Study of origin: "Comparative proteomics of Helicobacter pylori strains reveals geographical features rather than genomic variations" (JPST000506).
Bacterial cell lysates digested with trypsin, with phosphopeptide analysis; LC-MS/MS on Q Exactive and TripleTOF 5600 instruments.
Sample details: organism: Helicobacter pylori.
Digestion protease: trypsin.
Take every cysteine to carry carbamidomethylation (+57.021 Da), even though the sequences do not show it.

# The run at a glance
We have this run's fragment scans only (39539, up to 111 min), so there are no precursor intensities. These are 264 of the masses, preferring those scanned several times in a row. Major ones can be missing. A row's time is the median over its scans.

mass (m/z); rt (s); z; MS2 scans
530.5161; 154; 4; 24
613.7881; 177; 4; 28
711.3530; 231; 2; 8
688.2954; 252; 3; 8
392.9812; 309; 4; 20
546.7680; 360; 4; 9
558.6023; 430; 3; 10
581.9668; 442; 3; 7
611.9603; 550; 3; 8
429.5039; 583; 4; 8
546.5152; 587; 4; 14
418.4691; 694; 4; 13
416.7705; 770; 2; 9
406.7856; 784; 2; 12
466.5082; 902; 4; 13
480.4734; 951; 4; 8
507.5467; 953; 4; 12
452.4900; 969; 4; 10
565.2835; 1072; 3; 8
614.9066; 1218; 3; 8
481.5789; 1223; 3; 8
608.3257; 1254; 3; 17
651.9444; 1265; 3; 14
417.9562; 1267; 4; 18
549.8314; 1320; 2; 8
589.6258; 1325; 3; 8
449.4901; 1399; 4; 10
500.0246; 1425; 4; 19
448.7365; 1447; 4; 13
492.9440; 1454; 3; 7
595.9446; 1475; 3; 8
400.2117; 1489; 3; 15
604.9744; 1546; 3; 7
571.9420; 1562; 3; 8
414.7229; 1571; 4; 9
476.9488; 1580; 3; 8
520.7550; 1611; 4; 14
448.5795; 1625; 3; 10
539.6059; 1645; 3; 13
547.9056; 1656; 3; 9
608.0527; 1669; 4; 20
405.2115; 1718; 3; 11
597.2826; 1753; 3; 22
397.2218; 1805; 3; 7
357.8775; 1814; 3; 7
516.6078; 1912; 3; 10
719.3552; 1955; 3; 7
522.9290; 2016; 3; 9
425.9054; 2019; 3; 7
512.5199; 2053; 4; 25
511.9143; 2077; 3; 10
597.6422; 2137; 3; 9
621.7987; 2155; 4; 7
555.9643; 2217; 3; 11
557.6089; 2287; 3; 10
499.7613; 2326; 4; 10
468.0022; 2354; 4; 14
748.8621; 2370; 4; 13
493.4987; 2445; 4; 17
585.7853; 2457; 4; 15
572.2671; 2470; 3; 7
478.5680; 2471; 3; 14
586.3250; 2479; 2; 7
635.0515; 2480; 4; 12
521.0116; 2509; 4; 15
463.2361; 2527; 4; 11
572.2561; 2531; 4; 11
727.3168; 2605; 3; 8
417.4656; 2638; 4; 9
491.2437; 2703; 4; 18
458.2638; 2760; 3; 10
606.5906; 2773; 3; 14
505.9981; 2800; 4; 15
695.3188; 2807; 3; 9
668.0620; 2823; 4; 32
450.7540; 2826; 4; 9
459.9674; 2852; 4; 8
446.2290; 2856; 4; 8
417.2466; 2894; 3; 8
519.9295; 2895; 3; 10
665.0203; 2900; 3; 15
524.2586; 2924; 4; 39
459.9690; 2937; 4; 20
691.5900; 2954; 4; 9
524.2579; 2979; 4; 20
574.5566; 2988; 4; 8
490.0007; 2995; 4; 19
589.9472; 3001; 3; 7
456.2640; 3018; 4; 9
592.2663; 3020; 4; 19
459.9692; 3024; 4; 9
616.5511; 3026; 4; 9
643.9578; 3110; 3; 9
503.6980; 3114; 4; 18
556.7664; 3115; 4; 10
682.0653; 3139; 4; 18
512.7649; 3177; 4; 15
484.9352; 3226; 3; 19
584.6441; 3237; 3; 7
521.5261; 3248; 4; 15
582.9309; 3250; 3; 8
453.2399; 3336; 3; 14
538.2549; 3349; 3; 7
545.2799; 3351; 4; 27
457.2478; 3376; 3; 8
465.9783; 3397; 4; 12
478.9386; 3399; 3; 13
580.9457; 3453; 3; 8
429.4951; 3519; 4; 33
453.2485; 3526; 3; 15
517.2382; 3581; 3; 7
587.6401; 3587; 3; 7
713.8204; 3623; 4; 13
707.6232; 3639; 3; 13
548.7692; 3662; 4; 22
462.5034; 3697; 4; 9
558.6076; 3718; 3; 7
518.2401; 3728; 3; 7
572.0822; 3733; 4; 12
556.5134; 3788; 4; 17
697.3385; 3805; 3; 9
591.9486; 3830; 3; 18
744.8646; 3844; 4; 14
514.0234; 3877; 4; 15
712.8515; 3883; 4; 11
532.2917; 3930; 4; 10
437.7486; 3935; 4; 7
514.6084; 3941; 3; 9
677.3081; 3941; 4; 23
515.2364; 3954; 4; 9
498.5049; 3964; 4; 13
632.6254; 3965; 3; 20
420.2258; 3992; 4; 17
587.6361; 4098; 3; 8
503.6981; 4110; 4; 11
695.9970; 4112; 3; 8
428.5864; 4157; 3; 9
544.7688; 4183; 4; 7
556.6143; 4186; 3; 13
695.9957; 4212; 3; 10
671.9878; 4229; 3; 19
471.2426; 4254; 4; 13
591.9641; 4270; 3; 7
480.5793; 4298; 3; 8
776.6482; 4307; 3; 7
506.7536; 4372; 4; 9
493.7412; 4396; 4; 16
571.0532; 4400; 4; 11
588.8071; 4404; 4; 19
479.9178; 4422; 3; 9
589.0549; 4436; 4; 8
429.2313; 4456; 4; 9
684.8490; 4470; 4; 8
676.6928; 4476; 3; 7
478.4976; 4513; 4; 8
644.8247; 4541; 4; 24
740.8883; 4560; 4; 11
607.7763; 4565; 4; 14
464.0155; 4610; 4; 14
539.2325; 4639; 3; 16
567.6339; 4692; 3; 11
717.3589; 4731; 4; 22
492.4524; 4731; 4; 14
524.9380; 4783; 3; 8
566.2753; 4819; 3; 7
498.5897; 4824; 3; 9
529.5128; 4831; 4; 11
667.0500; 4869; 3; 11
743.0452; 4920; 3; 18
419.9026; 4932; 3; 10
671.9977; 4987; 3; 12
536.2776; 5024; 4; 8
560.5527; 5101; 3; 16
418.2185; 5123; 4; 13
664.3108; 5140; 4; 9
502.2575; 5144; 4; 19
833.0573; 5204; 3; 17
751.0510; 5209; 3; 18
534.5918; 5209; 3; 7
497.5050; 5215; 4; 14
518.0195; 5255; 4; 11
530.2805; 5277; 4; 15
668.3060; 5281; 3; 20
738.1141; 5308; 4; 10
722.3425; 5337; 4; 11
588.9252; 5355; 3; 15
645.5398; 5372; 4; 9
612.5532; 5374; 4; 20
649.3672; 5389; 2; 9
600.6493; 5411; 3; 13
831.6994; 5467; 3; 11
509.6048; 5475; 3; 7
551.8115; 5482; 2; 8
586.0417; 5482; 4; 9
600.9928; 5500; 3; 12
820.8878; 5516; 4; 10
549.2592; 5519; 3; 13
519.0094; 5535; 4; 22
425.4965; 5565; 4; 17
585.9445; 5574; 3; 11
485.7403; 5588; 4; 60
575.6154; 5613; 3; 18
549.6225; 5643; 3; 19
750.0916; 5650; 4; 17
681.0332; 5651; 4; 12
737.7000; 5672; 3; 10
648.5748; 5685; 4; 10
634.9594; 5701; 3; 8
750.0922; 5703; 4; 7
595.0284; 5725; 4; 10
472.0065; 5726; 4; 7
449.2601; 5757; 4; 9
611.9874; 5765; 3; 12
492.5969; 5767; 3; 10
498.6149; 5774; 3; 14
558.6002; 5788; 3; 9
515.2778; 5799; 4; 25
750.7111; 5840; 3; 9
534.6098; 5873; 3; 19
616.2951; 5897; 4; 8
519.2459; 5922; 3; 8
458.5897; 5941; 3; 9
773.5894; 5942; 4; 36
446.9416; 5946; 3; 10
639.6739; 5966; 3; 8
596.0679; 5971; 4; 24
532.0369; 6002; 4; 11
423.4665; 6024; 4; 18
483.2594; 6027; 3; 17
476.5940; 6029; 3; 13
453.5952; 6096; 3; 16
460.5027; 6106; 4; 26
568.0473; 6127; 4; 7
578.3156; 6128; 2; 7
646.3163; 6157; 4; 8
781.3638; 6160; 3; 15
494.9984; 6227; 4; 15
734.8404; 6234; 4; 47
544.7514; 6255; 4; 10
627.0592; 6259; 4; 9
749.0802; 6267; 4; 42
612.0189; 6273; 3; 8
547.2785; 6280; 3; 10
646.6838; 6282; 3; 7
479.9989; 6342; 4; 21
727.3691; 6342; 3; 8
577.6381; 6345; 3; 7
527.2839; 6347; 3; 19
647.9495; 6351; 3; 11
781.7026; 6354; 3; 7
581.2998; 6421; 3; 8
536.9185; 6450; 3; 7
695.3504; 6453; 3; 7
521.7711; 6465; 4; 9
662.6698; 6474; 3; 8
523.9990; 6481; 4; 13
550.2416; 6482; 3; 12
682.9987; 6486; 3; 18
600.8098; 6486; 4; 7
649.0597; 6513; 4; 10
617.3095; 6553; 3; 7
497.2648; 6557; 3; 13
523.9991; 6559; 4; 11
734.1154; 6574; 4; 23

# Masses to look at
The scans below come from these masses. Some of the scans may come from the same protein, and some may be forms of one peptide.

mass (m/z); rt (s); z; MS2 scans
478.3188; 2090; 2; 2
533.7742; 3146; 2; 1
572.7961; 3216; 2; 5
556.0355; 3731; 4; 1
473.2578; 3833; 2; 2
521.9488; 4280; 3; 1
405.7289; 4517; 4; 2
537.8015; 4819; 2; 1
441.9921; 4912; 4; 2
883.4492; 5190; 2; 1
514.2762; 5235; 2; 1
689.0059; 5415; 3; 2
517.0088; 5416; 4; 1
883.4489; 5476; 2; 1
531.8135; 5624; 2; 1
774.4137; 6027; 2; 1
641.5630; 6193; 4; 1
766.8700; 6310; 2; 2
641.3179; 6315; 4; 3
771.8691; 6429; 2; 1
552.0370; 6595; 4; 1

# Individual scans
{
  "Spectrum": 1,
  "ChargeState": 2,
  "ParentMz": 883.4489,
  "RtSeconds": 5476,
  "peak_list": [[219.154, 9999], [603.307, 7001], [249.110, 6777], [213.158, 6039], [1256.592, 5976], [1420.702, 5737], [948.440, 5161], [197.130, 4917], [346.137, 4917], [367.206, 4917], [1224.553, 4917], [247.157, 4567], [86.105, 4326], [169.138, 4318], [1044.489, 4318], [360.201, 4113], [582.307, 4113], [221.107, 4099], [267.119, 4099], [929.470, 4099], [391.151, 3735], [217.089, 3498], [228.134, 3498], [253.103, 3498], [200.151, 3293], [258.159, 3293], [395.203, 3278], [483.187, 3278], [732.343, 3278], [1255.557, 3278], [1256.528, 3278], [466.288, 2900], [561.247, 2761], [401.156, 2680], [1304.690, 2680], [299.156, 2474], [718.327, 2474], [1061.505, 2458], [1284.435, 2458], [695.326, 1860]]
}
Putative peptide: VFVPVYITEN(+0.98)HVGYK, good, 95%
Protein: Small ribosomal subunit protein uS19 (rpsS, Q9ZJR7)
Peak labels: 367.206: y3+, 603.307: y5+, 718.327: y6+, 948.440: y8+, 1061.505: y9+, 1224.553: y10+, 1420.702: y12+, 1044.489: y9-NH3+, 219.154: a2+

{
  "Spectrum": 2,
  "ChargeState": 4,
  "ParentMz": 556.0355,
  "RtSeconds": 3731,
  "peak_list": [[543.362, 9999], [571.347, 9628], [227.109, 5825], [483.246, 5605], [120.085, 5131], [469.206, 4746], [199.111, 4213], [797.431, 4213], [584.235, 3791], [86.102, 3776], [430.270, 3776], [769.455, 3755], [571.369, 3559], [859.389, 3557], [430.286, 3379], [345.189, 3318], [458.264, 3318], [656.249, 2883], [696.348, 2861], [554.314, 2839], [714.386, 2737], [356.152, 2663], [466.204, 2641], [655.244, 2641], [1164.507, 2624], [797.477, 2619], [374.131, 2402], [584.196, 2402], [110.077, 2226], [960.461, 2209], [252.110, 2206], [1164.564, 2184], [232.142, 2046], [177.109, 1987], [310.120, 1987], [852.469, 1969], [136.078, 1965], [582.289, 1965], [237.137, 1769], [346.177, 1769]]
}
Putative peptide: RSTILPEM(+15.99)IGFTYNVHNGR, firm, 99%
Protein: Small ribosomal subunit protein uS19 (rpsS, Q9ZJR7)
Peak labels: 232.142: y2+, 346.177: y3+, 483.246: y4+, 582.289: y5+, 696.348: y6+, 859.389: y7+, 960.461: y8+, 1164.564: y10+, 345.189: b3+, 458.264: b4+, 571.347: b5+, 797.431: b7+, 466.204: y4-NH3+, 227.109: b2-NH3+, 554.314: b5-NH3+, 430.270: a4+, 543.362: a5+, 769.455: a7+, 237.137: int(VH), 252.110: int(HN), 374.131: int(PEM(+15.99)), 469.206: int(GFTY), 136.078: immonium Y

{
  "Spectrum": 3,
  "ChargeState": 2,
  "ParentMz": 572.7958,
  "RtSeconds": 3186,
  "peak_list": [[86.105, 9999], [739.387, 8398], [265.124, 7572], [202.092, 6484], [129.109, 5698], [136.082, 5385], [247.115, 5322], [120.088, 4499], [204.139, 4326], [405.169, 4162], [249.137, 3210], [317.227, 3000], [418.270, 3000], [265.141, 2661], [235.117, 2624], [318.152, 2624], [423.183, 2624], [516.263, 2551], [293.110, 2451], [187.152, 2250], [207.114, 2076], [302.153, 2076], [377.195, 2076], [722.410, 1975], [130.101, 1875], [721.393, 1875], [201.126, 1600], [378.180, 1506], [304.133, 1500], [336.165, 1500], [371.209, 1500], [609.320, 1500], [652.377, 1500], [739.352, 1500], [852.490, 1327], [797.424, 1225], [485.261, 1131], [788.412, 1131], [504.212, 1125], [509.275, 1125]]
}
Putative peptide: EYISSFTLGK, tentative, 50% / EYLSSFTLGK, tentative, 50%
Protein: a variant or close relative of Beta sliding clamp (dnaN, Q9ZLX4)
Peak labels for the leading candidate: 204.139: y2+, 317.227: y3+, 418.270: y4+, 652.377: y6+, 739.387: y7+, 852.490: y8+, 293.110: b2+, 721.393: y7-H2O+, 265.124: a2+

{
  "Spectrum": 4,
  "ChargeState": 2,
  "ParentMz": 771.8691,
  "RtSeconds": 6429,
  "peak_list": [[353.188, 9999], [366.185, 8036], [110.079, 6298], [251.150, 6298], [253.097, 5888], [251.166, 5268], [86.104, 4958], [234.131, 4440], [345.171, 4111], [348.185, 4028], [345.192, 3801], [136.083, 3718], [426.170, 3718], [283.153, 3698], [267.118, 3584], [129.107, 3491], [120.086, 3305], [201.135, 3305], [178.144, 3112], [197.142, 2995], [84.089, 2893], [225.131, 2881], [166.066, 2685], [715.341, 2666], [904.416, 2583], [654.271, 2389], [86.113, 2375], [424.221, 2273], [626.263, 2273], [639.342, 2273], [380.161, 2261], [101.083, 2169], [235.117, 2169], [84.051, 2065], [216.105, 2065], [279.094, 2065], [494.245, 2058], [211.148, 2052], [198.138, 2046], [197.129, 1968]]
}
Putative peptide: IHDLYDFYIESK, good, 90%
Protein: Sporulation protein (B0X41_06825, A0AB36KCI5)
Peak labels: 639.342: y5+, 715.341: y11++, 251.150: b2+, 366.185: b3+, 904.416: b7+, 345.171: y3-H2O+

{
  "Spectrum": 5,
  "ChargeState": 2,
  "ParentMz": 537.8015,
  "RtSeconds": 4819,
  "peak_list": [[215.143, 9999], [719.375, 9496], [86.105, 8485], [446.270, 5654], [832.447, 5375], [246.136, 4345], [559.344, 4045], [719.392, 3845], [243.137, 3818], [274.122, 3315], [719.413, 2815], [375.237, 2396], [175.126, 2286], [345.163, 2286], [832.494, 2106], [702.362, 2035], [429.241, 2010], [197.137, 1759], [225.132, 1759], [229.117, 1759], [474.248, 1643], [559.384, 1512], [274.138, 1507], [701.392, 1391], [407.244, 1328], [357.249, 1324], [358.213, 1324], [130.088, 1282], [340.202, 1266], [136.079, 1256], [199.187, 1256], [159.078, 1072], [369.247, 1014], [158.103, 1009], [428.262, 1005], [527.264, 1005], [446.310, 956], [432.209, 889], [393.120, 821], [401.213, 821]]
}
Putative peptide: ELICIASLR, firm, 99%
Protein: Periplasmic protein (HGK51_06960, A0ABD7CEU5)
Peak labels: 175.126: y1+, 375.237: y3+, 446.270: y4+, 559.344: y5+, 719.392: y6+, 832.494: y7+, 243.137: b2+, 358.213: y3-NH3+, 428.262: y4-H2O+, 429.241: y4-NH3+, 701.392: y6-H2O+, 702.362: y6-NH3+, 225.132: b2-H2O+, 215.143: a2+, 159.078: int(AS), 274.122: int(IC), 345.163: int(CIA)

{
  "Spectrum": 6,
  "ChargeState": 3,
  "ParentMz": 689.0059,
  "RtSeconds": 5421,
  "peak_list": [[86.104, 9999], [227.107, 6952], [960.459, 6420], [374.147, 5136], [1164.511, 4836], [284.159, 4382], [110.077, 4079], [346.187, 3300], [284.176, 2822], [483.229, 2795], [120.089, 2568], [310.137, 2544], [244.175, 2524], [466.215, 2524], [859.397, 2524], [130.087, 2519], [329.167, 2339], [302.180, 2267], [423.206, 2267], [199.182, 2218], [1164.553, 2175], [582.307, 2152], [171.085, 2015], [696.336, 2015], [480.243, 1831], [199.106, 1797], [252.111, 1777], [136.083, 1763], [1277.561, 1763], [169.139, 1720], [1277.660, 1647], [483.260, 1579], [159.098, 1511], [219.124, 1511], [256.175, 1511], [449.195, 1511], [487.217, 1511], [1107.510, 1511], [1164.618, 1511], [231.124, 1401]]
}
Against scan 2, the neutral mass is about 156.12 Da lighter. Shared peaks include scan 2's y6+, y7+, y8+ and y10+.
Putative peptide: STILPEM(+15.99)IGFTYNVHNGR, firm, 99%
Protein: Small ribosomal subunit protein uS19 (rpsS, Q9ZJR7)
Peak labels: 346.187: y3+, 483.229: y4+, 582.307: y5+, 696.336: y6+, 859.397: y7+, 960.459: y8+, 1107.510: y9+, 1164.553: y10+, 1277.660: y11+, 302.180: b3+, 329.167: y3-NH3+, 466.215: y4-NH3+, 284.159: b3-H2O+, 487.217: int(LPEM(+15.99))

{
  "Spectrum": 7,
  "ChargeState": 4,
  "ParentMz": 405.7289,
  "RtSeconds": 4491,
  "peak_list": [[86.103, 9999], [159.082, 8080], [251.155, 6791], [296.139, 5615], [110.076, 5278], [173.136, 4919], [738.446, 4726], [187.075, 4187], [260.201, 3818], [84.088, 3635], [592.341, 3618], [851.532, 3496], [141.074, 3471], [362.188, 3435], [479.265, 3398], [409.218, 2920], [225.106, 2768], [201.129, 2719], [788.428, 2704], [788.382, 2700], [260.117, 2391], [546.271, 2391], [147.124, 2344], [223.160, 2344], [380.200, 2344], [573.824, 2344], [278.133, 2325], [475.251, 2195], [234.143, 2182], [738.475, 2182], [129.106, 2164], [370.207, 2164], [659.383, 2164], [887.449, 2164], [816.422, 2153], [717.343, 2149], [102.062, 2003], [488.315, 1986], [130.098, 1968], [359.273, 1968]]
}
Putative peptide: DASSIASHIHLEVIK, firm, 99%
Protein: Beta sliding clamp (dnaN, Q9ZLX4)
Peak labels: 260.201: y2+, 359.273: y3+, 488.315: y4+, 738.446: y6+, 851.532: y7+, 573.824: y10++, 187.075: b2+, 129.106: y1-H2O+, 159.082: a2+, 278.133: int(ASH-H2O), 296.139: int(ASH), 362.188: int(HLE-H2O), 380.200: int(HLE), 475.251: int(SHIH), 479.265: int(HLEV), 110.076: immonium H

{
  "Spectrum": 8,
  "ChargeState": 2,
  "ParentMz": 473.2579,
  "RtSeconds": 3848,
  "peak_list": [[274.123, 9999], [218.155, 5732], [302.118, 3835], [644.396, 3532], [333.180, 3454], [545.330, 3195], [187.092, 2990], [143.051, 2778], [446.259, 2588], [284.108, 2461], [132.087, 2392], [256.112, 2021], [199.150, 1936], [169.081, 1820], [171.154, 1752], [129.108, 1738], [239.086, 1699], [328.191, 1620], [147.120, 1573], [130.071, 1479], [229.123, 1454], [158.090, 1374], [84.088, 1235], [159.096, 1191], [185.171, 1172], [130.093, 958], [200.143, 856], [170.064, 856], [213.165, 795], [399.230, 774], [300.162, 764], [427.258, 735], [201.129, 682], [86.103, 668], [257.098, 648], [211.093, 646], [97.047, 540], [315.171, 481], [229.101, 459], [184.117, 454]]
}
Putative peptide: DWVVLDAK, firm, 99%
Protein: Large ribosomal subunit protein uL13 (rplM, P56038)
Peak labels: 218.155: y2+, 333.180: y3+, 446.259: y4+, 545.330: y5+, 644.396: y6+, 302.118: b2+, 200.143: y2-H2O+, 201.129: y2-NH3+, 315.171: y3-H2O+, 284.108: b2-H2O+, 274.123: a2+, 213.165: int(VL), 229.123: int(LD), 300.162: int(LDA), 328.191: int(VLD), 399.230: int(VLDA), 427.258: int(VVLD)

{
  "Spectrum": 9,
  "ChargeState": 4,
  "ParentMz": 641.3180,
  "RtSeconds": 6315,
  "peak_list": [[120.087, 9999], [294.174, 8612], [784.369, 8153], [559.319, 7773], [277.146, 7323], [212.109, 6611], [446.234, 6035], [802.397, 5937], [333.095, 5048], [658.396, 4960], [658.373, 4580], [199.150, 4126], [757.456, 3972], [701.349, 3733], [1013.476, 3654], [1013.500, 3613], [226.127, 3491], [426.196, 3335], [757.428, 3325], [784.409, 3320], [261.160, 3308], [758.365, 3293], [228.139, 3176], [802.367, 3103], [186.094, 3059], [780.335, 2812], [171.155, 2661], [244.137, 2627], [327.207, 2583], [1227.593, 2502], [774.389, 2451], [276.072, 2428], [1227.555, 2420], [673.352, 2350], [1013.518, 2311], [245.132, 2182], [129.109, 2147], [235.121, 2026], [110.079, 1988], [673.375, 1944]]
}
Putative peptide: HRPFYTPNVDCGDFVVVINANK, firm, 99%
Protein: Large ribosomal subunit protein uL13 (rplM, P56038)
Peak labels: 261.160: y2+, 446.234: y4+, 559.319: y5+, 658.396: y6+, 757.456: y7+, 294.174: b2+, 701.349: b5+, 802.397: b6+, 1013.500: b8+, 1227.593: b10+, 780.335: b13++, 277.146: b2-NH3+, 673.352: a5+, 245.132: int(PF), 327.207: int(VIN), 426.196: int(PNVD)

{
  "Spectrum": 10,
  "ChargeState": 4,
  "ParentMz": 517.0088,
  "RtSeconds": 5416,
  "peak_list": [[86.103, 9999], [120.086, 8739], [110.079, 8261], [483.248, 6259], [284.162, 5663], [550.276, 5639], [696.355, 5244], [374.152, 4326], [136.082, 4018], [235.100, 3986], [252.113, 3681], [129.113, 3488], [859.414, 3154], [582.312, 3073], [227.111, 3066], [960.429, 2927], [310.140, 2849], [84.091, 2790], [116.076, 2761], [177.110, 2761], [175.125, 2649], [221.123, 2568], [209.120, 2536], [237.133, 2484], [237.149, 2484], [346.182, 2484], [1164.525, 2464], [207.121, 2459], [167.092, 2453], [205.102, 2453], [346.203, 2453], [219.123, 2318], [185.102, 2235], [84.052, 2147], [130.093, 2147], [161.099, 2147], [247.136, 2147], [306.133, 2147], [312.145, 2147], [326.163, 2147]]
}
Same neutral mass as scan 6, in a different charge state and at about the same time. The peaks in common include scan 6's y3+, y5+ and y7+.
Putative peptide: STILPEM(+15.99)IGFTYNVHNGR, good, 90%
Protein: Small ribosomal subunit protein uS19 (rpsS, Q9ZJR7)
Peak labels: 175.125: y1+, 346.182: y3+, 483.248: y4+, 582.312: y5+, 696.355: y6+, 859.414: y7+, 960.429: y8+, 1164.525: y10+, 284.162: b3-H2O+, 129.113: immonium R

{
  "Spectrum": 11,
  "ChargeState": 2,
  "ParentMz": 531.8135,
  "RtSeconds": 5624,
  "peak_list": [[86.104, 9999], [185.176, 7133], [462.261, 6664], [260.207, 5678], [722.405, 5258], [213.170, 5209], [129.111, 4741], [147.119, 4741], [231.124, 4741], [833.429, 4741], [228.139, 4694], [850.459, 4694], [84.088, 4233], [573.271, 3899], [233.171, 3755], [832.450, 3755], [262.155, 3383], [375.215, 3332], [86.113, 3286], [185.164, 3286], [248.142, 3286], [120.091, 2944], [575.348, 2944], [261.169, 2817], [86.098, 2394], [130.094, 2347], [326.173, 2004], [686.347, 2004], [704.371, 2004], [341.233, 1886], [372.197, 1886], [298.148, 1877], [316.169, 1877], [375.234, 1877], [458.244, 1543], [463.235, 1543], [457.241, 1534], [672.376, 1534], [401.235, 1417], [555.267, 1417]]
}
Putative peptide: IVQFLSDLK, firm, 99%
Protein: Periplasmic protein (HGK51_06960, A0ABD7CEU5)
Peak labels: 375.215: y3+, 462.261: y4+, 575.348: y5+, 722.405: y6+, 850.459: y7+, 704.371: y6-H2O+, 832.450: y7-H2O+, 833.429: y7-NH3+, 185.164: a2+, 86.098: immonium L/I

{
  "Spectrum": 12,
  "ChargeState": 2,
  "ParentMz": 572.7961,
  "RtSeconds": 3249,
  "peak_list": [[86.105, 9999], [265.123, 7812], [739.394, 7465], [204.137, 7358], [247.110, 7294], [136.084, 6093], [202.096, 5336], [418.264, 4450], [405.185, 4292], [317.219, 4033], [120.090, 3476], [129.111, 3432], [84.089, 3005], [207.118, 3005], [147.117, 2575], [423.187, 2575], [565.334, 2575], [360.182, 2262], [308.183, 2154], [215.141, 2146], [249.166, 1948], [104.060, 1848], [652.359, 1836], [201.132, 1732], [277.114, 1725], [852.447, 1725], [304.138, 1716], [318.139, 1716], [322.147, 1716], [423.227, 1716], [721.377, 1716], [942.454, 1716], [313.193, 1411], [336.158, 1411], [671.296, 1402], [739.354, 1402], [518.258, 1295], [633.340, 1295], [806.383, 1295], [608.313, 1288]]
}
Putative peptide: EYISSFTLGK, tentative, 50% / EYLSSFTLGK, tentative, 50%
Protein: a variant or close relative of Beta sliding clamp (dnaN, Q9ZLX4)
Peak labels for the leading candidate: 147.117: y1+, 204.137: y2+, 317.219: y3+, 418.264: y4+, 565.334: y5+, 652.359: y6+, 739.394: y7+, 721.377: y7-H2O+, 265.123: a2+, 318.139: int(SFT-H2O), 336.158: int(SFT), 423.187: int(SSFT)

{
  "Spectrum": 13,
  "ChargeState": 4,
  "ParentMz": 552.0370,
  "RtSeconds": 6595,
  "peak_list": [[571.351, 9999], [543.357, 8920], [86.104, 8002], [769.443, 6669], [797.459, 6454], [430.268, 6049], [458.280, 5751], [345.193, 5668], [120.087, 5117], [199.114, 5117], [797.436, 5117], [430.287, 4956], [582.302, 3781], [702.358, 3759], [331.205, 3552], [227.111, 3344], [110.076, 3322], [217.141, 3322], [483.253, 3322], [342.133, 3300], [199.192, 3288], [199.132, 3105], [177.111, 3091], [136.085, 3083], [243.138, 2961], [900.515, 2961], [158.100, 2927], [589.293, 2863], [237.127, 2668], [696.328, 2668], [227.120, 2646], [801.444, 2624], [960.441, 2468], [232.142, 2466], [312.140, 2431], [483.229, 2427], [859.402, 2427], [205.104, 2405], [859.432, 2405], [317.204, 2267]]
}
Against scan 2, the neutral mass is about 15.99 Da lighter. Recurring here: scan 2's b3+, b5+, y2+, y4+, y5+ and y8+.
Putative peptide: RSTILPEMIGFTYNVHNGR, firm, 99%
Protein: Small ribosomal subunit protein uS19 (rpsS, Q9ZJR7)
Peak labels: 232.142: y2+, 483.253: y4+, 582.302: y5+, 696.328: y6+, 859.432: y7+, 960.441: y8+, 345.193: b3+, 458.280: b4+, 571.351: b5+, 797.459: b7+, 158.100: y1-NH3+, 227.111: b2-NH3+, 317.204: a3+, 430.287: a4+, 543.357: a5+

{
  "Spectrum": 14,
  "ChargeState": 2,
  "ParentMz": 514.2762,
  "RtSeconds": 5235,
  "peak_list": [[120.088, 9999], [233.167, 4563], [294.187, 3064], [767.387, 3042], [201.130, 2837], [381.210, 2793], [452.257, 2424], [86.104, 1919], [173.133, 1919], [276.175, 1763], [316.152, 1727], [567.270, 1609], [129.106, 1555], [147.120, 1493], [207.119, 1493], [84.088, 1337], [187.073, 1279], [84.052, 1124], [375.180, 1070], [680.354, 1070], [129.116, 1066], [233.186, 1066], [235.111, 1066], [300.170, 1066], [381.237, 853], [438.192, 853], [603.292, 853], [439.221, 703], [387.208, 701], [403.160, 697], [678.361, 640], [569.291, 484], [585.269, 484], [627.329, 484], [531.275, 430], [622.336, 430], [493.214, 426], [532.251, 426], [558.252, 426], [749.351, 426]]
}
Putative peptide: FLSLDASFK, firm, 99%
Protein: Periplasmic protein (HGK51_06960, A0ABD7CEU5)
Peak labels: 381.210: y3+, 452.257: y4+, 567.270: y5+, 680.354: y6+, 767.387: y7+, 233.167: a2+, 316.152: int(SLD)

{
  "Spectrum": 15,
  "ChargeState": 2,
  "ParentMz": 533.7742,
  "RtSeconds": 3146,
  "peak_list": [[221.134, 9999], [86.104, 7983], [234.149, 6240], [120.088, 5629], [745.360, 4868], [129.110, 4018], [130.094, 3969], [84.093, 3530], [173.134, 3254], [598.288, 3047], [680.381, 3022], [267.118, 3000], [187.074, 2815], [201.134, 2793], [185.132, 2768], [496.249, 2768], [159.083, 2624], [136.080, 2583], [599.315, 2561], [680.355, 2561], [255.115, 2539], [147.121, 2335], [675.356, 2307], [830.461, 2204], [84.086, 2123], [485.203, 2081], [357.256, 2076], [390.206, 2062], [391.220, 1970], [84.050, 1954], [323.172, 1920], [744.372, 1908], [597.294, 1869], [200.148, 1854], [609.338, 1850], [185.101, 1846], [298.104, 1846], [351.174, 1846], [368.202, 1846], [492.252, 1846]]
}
Putative peptide: DASIALFDSK, good, 90%
Protein: histidine kinase (EGW01_07130, A0A3N5DCC3)
Peak labels: 234.149: y2+, 496.249: y4+, 609.338: y5+, 187.074: b2+

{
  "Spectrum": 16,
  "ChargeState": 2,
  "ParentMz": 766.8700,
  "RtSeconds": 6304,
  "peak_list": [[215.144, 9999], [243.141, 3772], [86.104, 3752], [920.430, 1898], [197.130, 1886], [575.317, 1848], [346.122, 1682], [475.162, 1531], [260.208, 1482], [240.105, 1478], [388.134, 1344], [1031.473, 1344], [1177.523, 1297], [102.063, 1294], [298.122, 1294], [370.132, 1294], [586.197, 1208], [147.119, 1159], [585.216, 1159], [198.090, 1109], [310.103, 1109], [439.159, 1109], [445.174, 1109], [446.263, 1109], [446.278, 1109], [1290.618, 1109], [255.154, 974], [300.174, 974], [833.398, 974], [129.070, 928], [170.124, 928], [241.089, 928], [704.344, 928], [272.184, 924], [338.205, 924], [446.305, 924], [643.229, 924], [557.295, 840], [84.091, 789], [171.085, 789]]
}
Putative peptide: EILEQSEEEWLK, firm, 99%
Protein: Sporulation protein (B0X41_06825, A0AB36KCI5)
Peak labels: 446.278: y3+, 575.317: y4+, 704.344: y5+, 833.398: y6+, 920.430: y7+, 1177.523: y9+, 1290.618: y10+, 243.141: b2+, 557.295: y4-H2O+, 1031.473: y8-NH3+, 338.205: b3-H2O+, 215.144: a2+, 300.174: int(WL), 346.122: int(SEE), 388.134: int(EEE), 445.174: int(EEW), 475.162: int(SEEE)

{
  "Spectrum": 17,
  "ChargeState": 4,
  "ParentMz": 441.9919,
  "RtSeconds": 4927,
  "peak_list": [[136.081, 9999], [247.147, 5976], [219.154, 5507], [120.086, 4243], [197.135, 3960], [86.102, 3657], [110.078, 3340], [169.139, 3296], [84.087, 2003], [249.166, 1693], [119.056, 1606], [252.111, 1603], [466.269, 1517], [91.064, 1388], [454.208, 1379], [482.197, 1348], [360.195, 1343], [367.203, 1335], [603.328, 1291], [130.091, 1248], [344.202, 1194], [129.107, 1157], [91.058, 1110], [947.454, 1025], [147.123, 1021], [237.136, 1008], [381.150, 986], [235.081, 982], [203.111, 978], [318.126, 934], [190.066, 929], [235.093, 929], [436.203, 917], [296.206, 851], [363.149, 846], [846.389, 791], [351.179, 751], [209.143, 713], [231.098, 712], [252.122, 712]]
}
Putative peptide: VFVPVYITENHVGYK, good, 90%
Protein: Small ribosomal subunit protein uS19 (rpsS, Q9ZJR7)
Peak labels: 367.203: y3+, 466.269: y4+, 603.328: y5+, 846.389: y7+, 947.454: y8+, 247.147: b2+, 130.091: y1-NH3+, 219.154: a2+, 344.202: int(FVP), 351.179: int(NHV), 360.195: int(PVY), 363.149: int(ENH-H2O), 381.150: int(ENH), 482.197: int(TENH)

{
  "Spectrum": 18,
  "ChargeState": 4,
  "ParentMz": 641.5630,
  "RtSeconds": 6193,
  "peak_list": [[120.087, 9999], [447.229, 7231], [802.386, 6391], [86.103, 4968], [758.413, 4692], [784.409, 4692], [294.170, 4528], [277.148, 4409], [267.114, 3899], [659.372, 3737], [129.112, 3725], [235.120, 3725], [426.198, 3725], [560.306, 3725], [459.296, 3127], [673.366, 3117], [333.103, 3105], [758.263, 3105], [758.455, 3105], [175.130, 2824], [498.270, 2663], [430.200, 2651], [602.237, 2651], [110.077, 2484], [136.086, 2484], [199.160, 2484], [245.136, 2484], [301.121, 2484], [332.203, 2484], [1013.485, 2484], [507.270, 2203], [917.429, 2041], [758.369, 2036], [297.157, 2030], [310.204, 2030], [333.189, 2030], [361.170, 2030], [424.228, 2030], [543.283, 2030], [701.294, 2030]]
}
Against scan 9, this peptide measures about 0.98 Da heavier. Recurring here: that scan's b2+, b6+ and b8+. Shifted by that mass: that scan's y5+ to 560.306, y6+ to 659.372.
Putative peptide: HRPFYTPNVDCGDFVVVINAN(+0.98)K, tentative, 55% / HRPFYTPNVDCGDFVVVIN(+0.98)ANK, speculative, 30%
Protein: Large ribosomal subunit protein uL13 (rplM, P56038)
Peak labels for the leading candidate: 333.189: y3+, 447.229: y4+, 560.306: y5+, 659.372: y6+, 758.455: y7+, 294.170: b2+, 802.386: b6+, 1013.485: b8+, 507.270: b8++, 430.200: y4-NH3+, 543.283: y5-NH3+, 277.148: b2-NH3+, 784.409: b6-H2O+, 498.270: b8-H2O++, 301.121: int(NAN(+0.98)), 426.198: int(PNVD), 129.112: immonium R

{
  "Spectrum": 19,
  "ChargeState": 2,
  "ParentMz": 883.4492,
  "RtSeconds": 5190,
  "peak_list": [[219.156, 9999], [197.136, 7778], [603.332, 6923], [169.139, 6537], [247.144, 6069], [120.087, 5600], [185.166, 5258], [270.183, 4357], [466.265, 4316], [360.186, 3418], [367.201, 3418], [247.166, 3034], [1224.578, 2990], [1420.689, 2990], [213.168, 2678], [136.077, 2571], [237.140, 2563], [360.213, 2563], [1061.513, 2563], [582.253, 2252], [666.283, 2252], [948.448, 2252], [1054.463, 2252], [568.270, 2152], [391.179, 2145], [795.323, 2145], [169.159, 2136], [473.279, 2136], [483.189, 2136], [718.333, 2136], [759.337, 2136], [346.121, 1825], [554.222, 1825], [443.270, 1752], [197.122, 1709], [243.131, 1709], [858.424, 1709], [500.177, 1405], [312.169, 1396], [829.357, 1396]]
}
Same precursor as scan 1, but 5 min earlier. Recurring here: that scan's y3+, y6+, y8+, y9+, y10+ and y12+.
Putative peptide: VFVPVYITEN(+0.98)HVGYK, firm, 98%
Protein: Small ribosomal subunit protein uS19 (rpsS, Q9ZJR7)
Peak labels: 367.201: y3+, 466.265: y4+, 603.332: y5+, 718.333: y6+, 948.448: y8+, 1061.513: y9+, 1224.578: y10+, 1420.689: y12+, 247.144: b2+, 443.270: b4+, 829.357: y7-H2O+, 219.156: a2+, 346.121: int(TEN(+0.98)), 360.186: int(PVY), 473.279: int(PVYI), 483.189: int(TEN(+0.98)H), 136.077: immonium Y

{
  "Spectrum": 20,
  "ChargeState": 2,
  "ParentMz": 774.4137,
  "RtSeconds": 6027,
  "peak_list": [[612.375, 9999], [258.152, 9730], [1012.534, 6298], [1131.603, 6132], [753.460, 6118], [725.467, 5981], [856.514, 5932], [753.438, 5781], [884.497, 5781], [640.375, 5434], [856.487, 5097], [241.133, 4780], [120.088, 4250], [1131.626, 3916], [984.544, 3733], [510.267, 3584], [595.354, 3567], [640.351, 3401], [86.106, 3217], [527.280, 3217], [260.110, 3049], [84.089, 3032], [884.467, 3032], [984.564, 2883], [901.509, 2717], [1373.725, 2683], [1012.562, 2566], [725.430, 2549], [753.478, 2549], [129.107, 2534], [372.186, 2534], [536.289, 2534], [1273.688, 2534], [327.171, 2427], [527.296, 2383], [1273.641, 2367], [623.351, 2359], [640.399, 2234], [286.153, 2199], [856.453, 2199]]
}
Putative peptide: RELAGILMQFNQK, firm, 99%
Protein: a variant or close relative of Beta sliding clamp (dnaN, Q9ZLX4)
Peak labels: 536.289: y4+, 286.153: b2+, 527.296: b5+, 640.375: b6+, 753.460: b7+, 884.497: b8+, 1012.562: b9+, 1273.688: b11+, 372.186: y3-NH3+, 1373.725: y12-H2O+, 510.267: b5-NH3+, 623.351: b6-NH3+, 258.152: a2+, 725.467: a7+, 856.514: a8+, 984.564: a9+

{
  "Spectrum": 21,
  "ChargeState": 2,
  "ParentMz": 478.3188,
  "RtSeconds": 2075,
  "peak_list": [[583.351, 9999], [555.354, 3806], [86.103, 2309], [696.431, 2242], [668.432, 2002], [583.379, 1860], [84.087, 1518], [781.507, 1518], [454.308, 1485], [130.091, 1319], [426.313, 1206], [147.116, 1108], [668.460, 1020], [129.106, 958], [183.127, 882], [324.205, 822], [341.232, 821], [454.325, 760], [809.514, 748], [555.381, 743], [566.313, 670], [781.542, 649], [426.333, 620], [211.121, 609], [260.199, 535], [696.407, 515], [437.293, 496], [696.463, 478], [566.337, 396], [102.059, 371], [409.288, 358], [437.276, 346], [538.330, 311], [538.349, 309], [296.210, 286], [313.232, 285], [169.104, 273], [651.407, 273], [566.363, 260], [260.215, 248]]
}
Putative peptide: RALLEILK, firm, 99%
Protein: Beta sliding clamp (dnaN, Q9ZLX4)
Peak labels: 147.116: y1+, 260.199: y2+, 341.232: b3+, 454.308: b4+, 583.351: b5+, 696.431: b6+, 809.514: b7+, 781.507: y7-H2O+, 211.121: b2-NH3+, 324.205: b3-NH3+, 437.293: b4-NH3+, 566.337: b5-NH3+, 313.232: a3+, 426.313: a4+, 555.354: a5+, 668.432: a6+

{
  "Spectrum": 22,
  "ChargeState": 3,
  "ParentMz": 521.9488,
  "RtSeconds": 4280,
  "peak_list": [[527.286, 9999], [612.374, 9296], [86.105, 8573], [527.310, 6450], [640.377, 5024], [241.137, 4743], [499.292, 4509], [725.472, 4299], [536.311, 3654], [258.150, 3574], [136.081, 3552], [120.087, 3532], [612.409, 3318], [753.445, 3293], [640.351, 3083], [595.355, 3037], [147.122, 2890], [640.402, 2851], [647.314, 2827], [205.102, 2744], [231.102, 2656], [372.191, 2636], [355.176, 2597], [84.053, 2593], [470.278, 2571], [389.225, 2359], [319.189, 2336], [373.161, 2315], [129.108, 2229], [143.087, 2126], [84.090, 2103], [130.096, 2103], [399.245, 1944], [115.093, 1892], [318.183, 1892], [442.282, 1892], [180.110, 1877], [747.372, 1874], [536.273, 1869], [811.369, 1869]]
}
Compared with scan 20, the neutral mass is about 16.01 Da heavier. Shared peaks include scan 20's b5+, b6+ and b7+.
Putative peptide: RELAGILM(+15.99)QFNQK, firm, 99%
Protein: a variant or close relative of Beta sliding clamp (dnaN, Q9ZLX4)
Peak labels: 389.225: y3+, 536.273: y4+, 811.369: y6+, 399.245: b3+, 470.278: b4+, 527.286: b5+, 640.377: b6+, 753.445: b7+, 372.191: y3-NH3+, 647.314: y5-NH3+, 747.372: y6-CH4SO+, 129.108: a1+, 258.150: a2+, 499.292: a5+, 612.374: a6+, 725.472: a7+

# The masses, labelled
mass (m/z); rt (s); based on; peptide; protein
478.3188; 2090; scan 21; RALLEILK; dnaN
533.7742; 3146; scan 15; DASIALFDSK; histidine kinase (A0A3N5DCC3)
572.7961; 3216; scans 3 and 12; EYISSFTLGK (I or L uncertain); a variant or close relative of dnaN
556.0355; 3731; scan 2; RSTILPEM(+15.99)IGFTYNVHNGR; rpsS
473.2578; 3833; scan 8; DWVVLDAK; rplM
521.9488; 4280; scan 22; RELAGILM(+15.99)QFNQK; a variant or close relative of dnaN
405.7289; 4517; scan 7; DASSIASHIHLEVIK; dnaN
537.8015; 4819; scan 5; ELICIASLR; Periplasmic protein (A0ABD7CEU5)
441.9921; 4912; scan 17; VFVPVYITENHVGYK; rpsS
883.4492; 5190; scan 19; VFVPVYITEN(+0.98)HVGYK; rpsS
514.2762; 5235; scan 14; FLSLDASFK; Periplasmic protein (A0ABD7CEU5)
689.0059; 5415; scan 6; STILPEM(+15.99)IGFTYNVHNGR; rpsS
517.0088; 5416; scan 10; STILPEM(+15.99)IGFTYNVHNGR; rpsS
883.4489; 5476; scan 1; VFVPVYITEN(+0.98)HVGYK; rpsS
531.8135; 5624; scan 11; IVQFLSDLK; Periplasmic protein (A0ABD7CEU5)
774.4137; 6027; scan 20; RELAGILMQFNQK; a variant or close relative of dnaN
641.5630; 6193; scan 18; HRPFYTPNVDCGDFVVVINAN(+0.98)K (site uncertain); rplM
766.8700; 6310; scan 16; EILEQSEEEWLK; Sporulation protein (A0AB36KCI5)
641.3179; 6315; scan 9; HRPFYTPNVDCGDFVVVINANK; rplM
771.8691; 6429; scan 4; IHDLYDFYIESK; Sporulation protein (A0AB36KCI5)
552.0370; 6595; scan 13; RSTILPEMIGFTYNVHNGR; rpsS

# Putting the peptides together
- Scans 1, 2, 6, 10, 13, 17 and 19: 3 peptides of Small ribosomal subunit protein uS19 (rpsS, Q9ZJR7). These scans cover residues 37-70 of its 93 residues.
- Scans 3, 7, 12, 20, 21 and 22: 4 peptides of Beta sliding clamp (dnaN, Q9ZLX4) or of its close relatives.
- Scans 4 and 16: 2 peptides of Sporulation protein (B0X41_06825, A0AB36KCI5). These scans cover residues 74-85 and 122-133 of its 248 residues.
- Scans 5, 11 and 14: 3 peptides of Periplasmic protein (HGK51_06960, A0ABD7CEU5). These scans cover residues 99-107, 194-202 and 242-250 of its 259 residues.
- Scans 8, 9 and 18: 2 peptides of Large ribosomal subunit protein uL13 (rplM, P56038). These scans cover residues 13-20 and 39-60 of its 141 residues.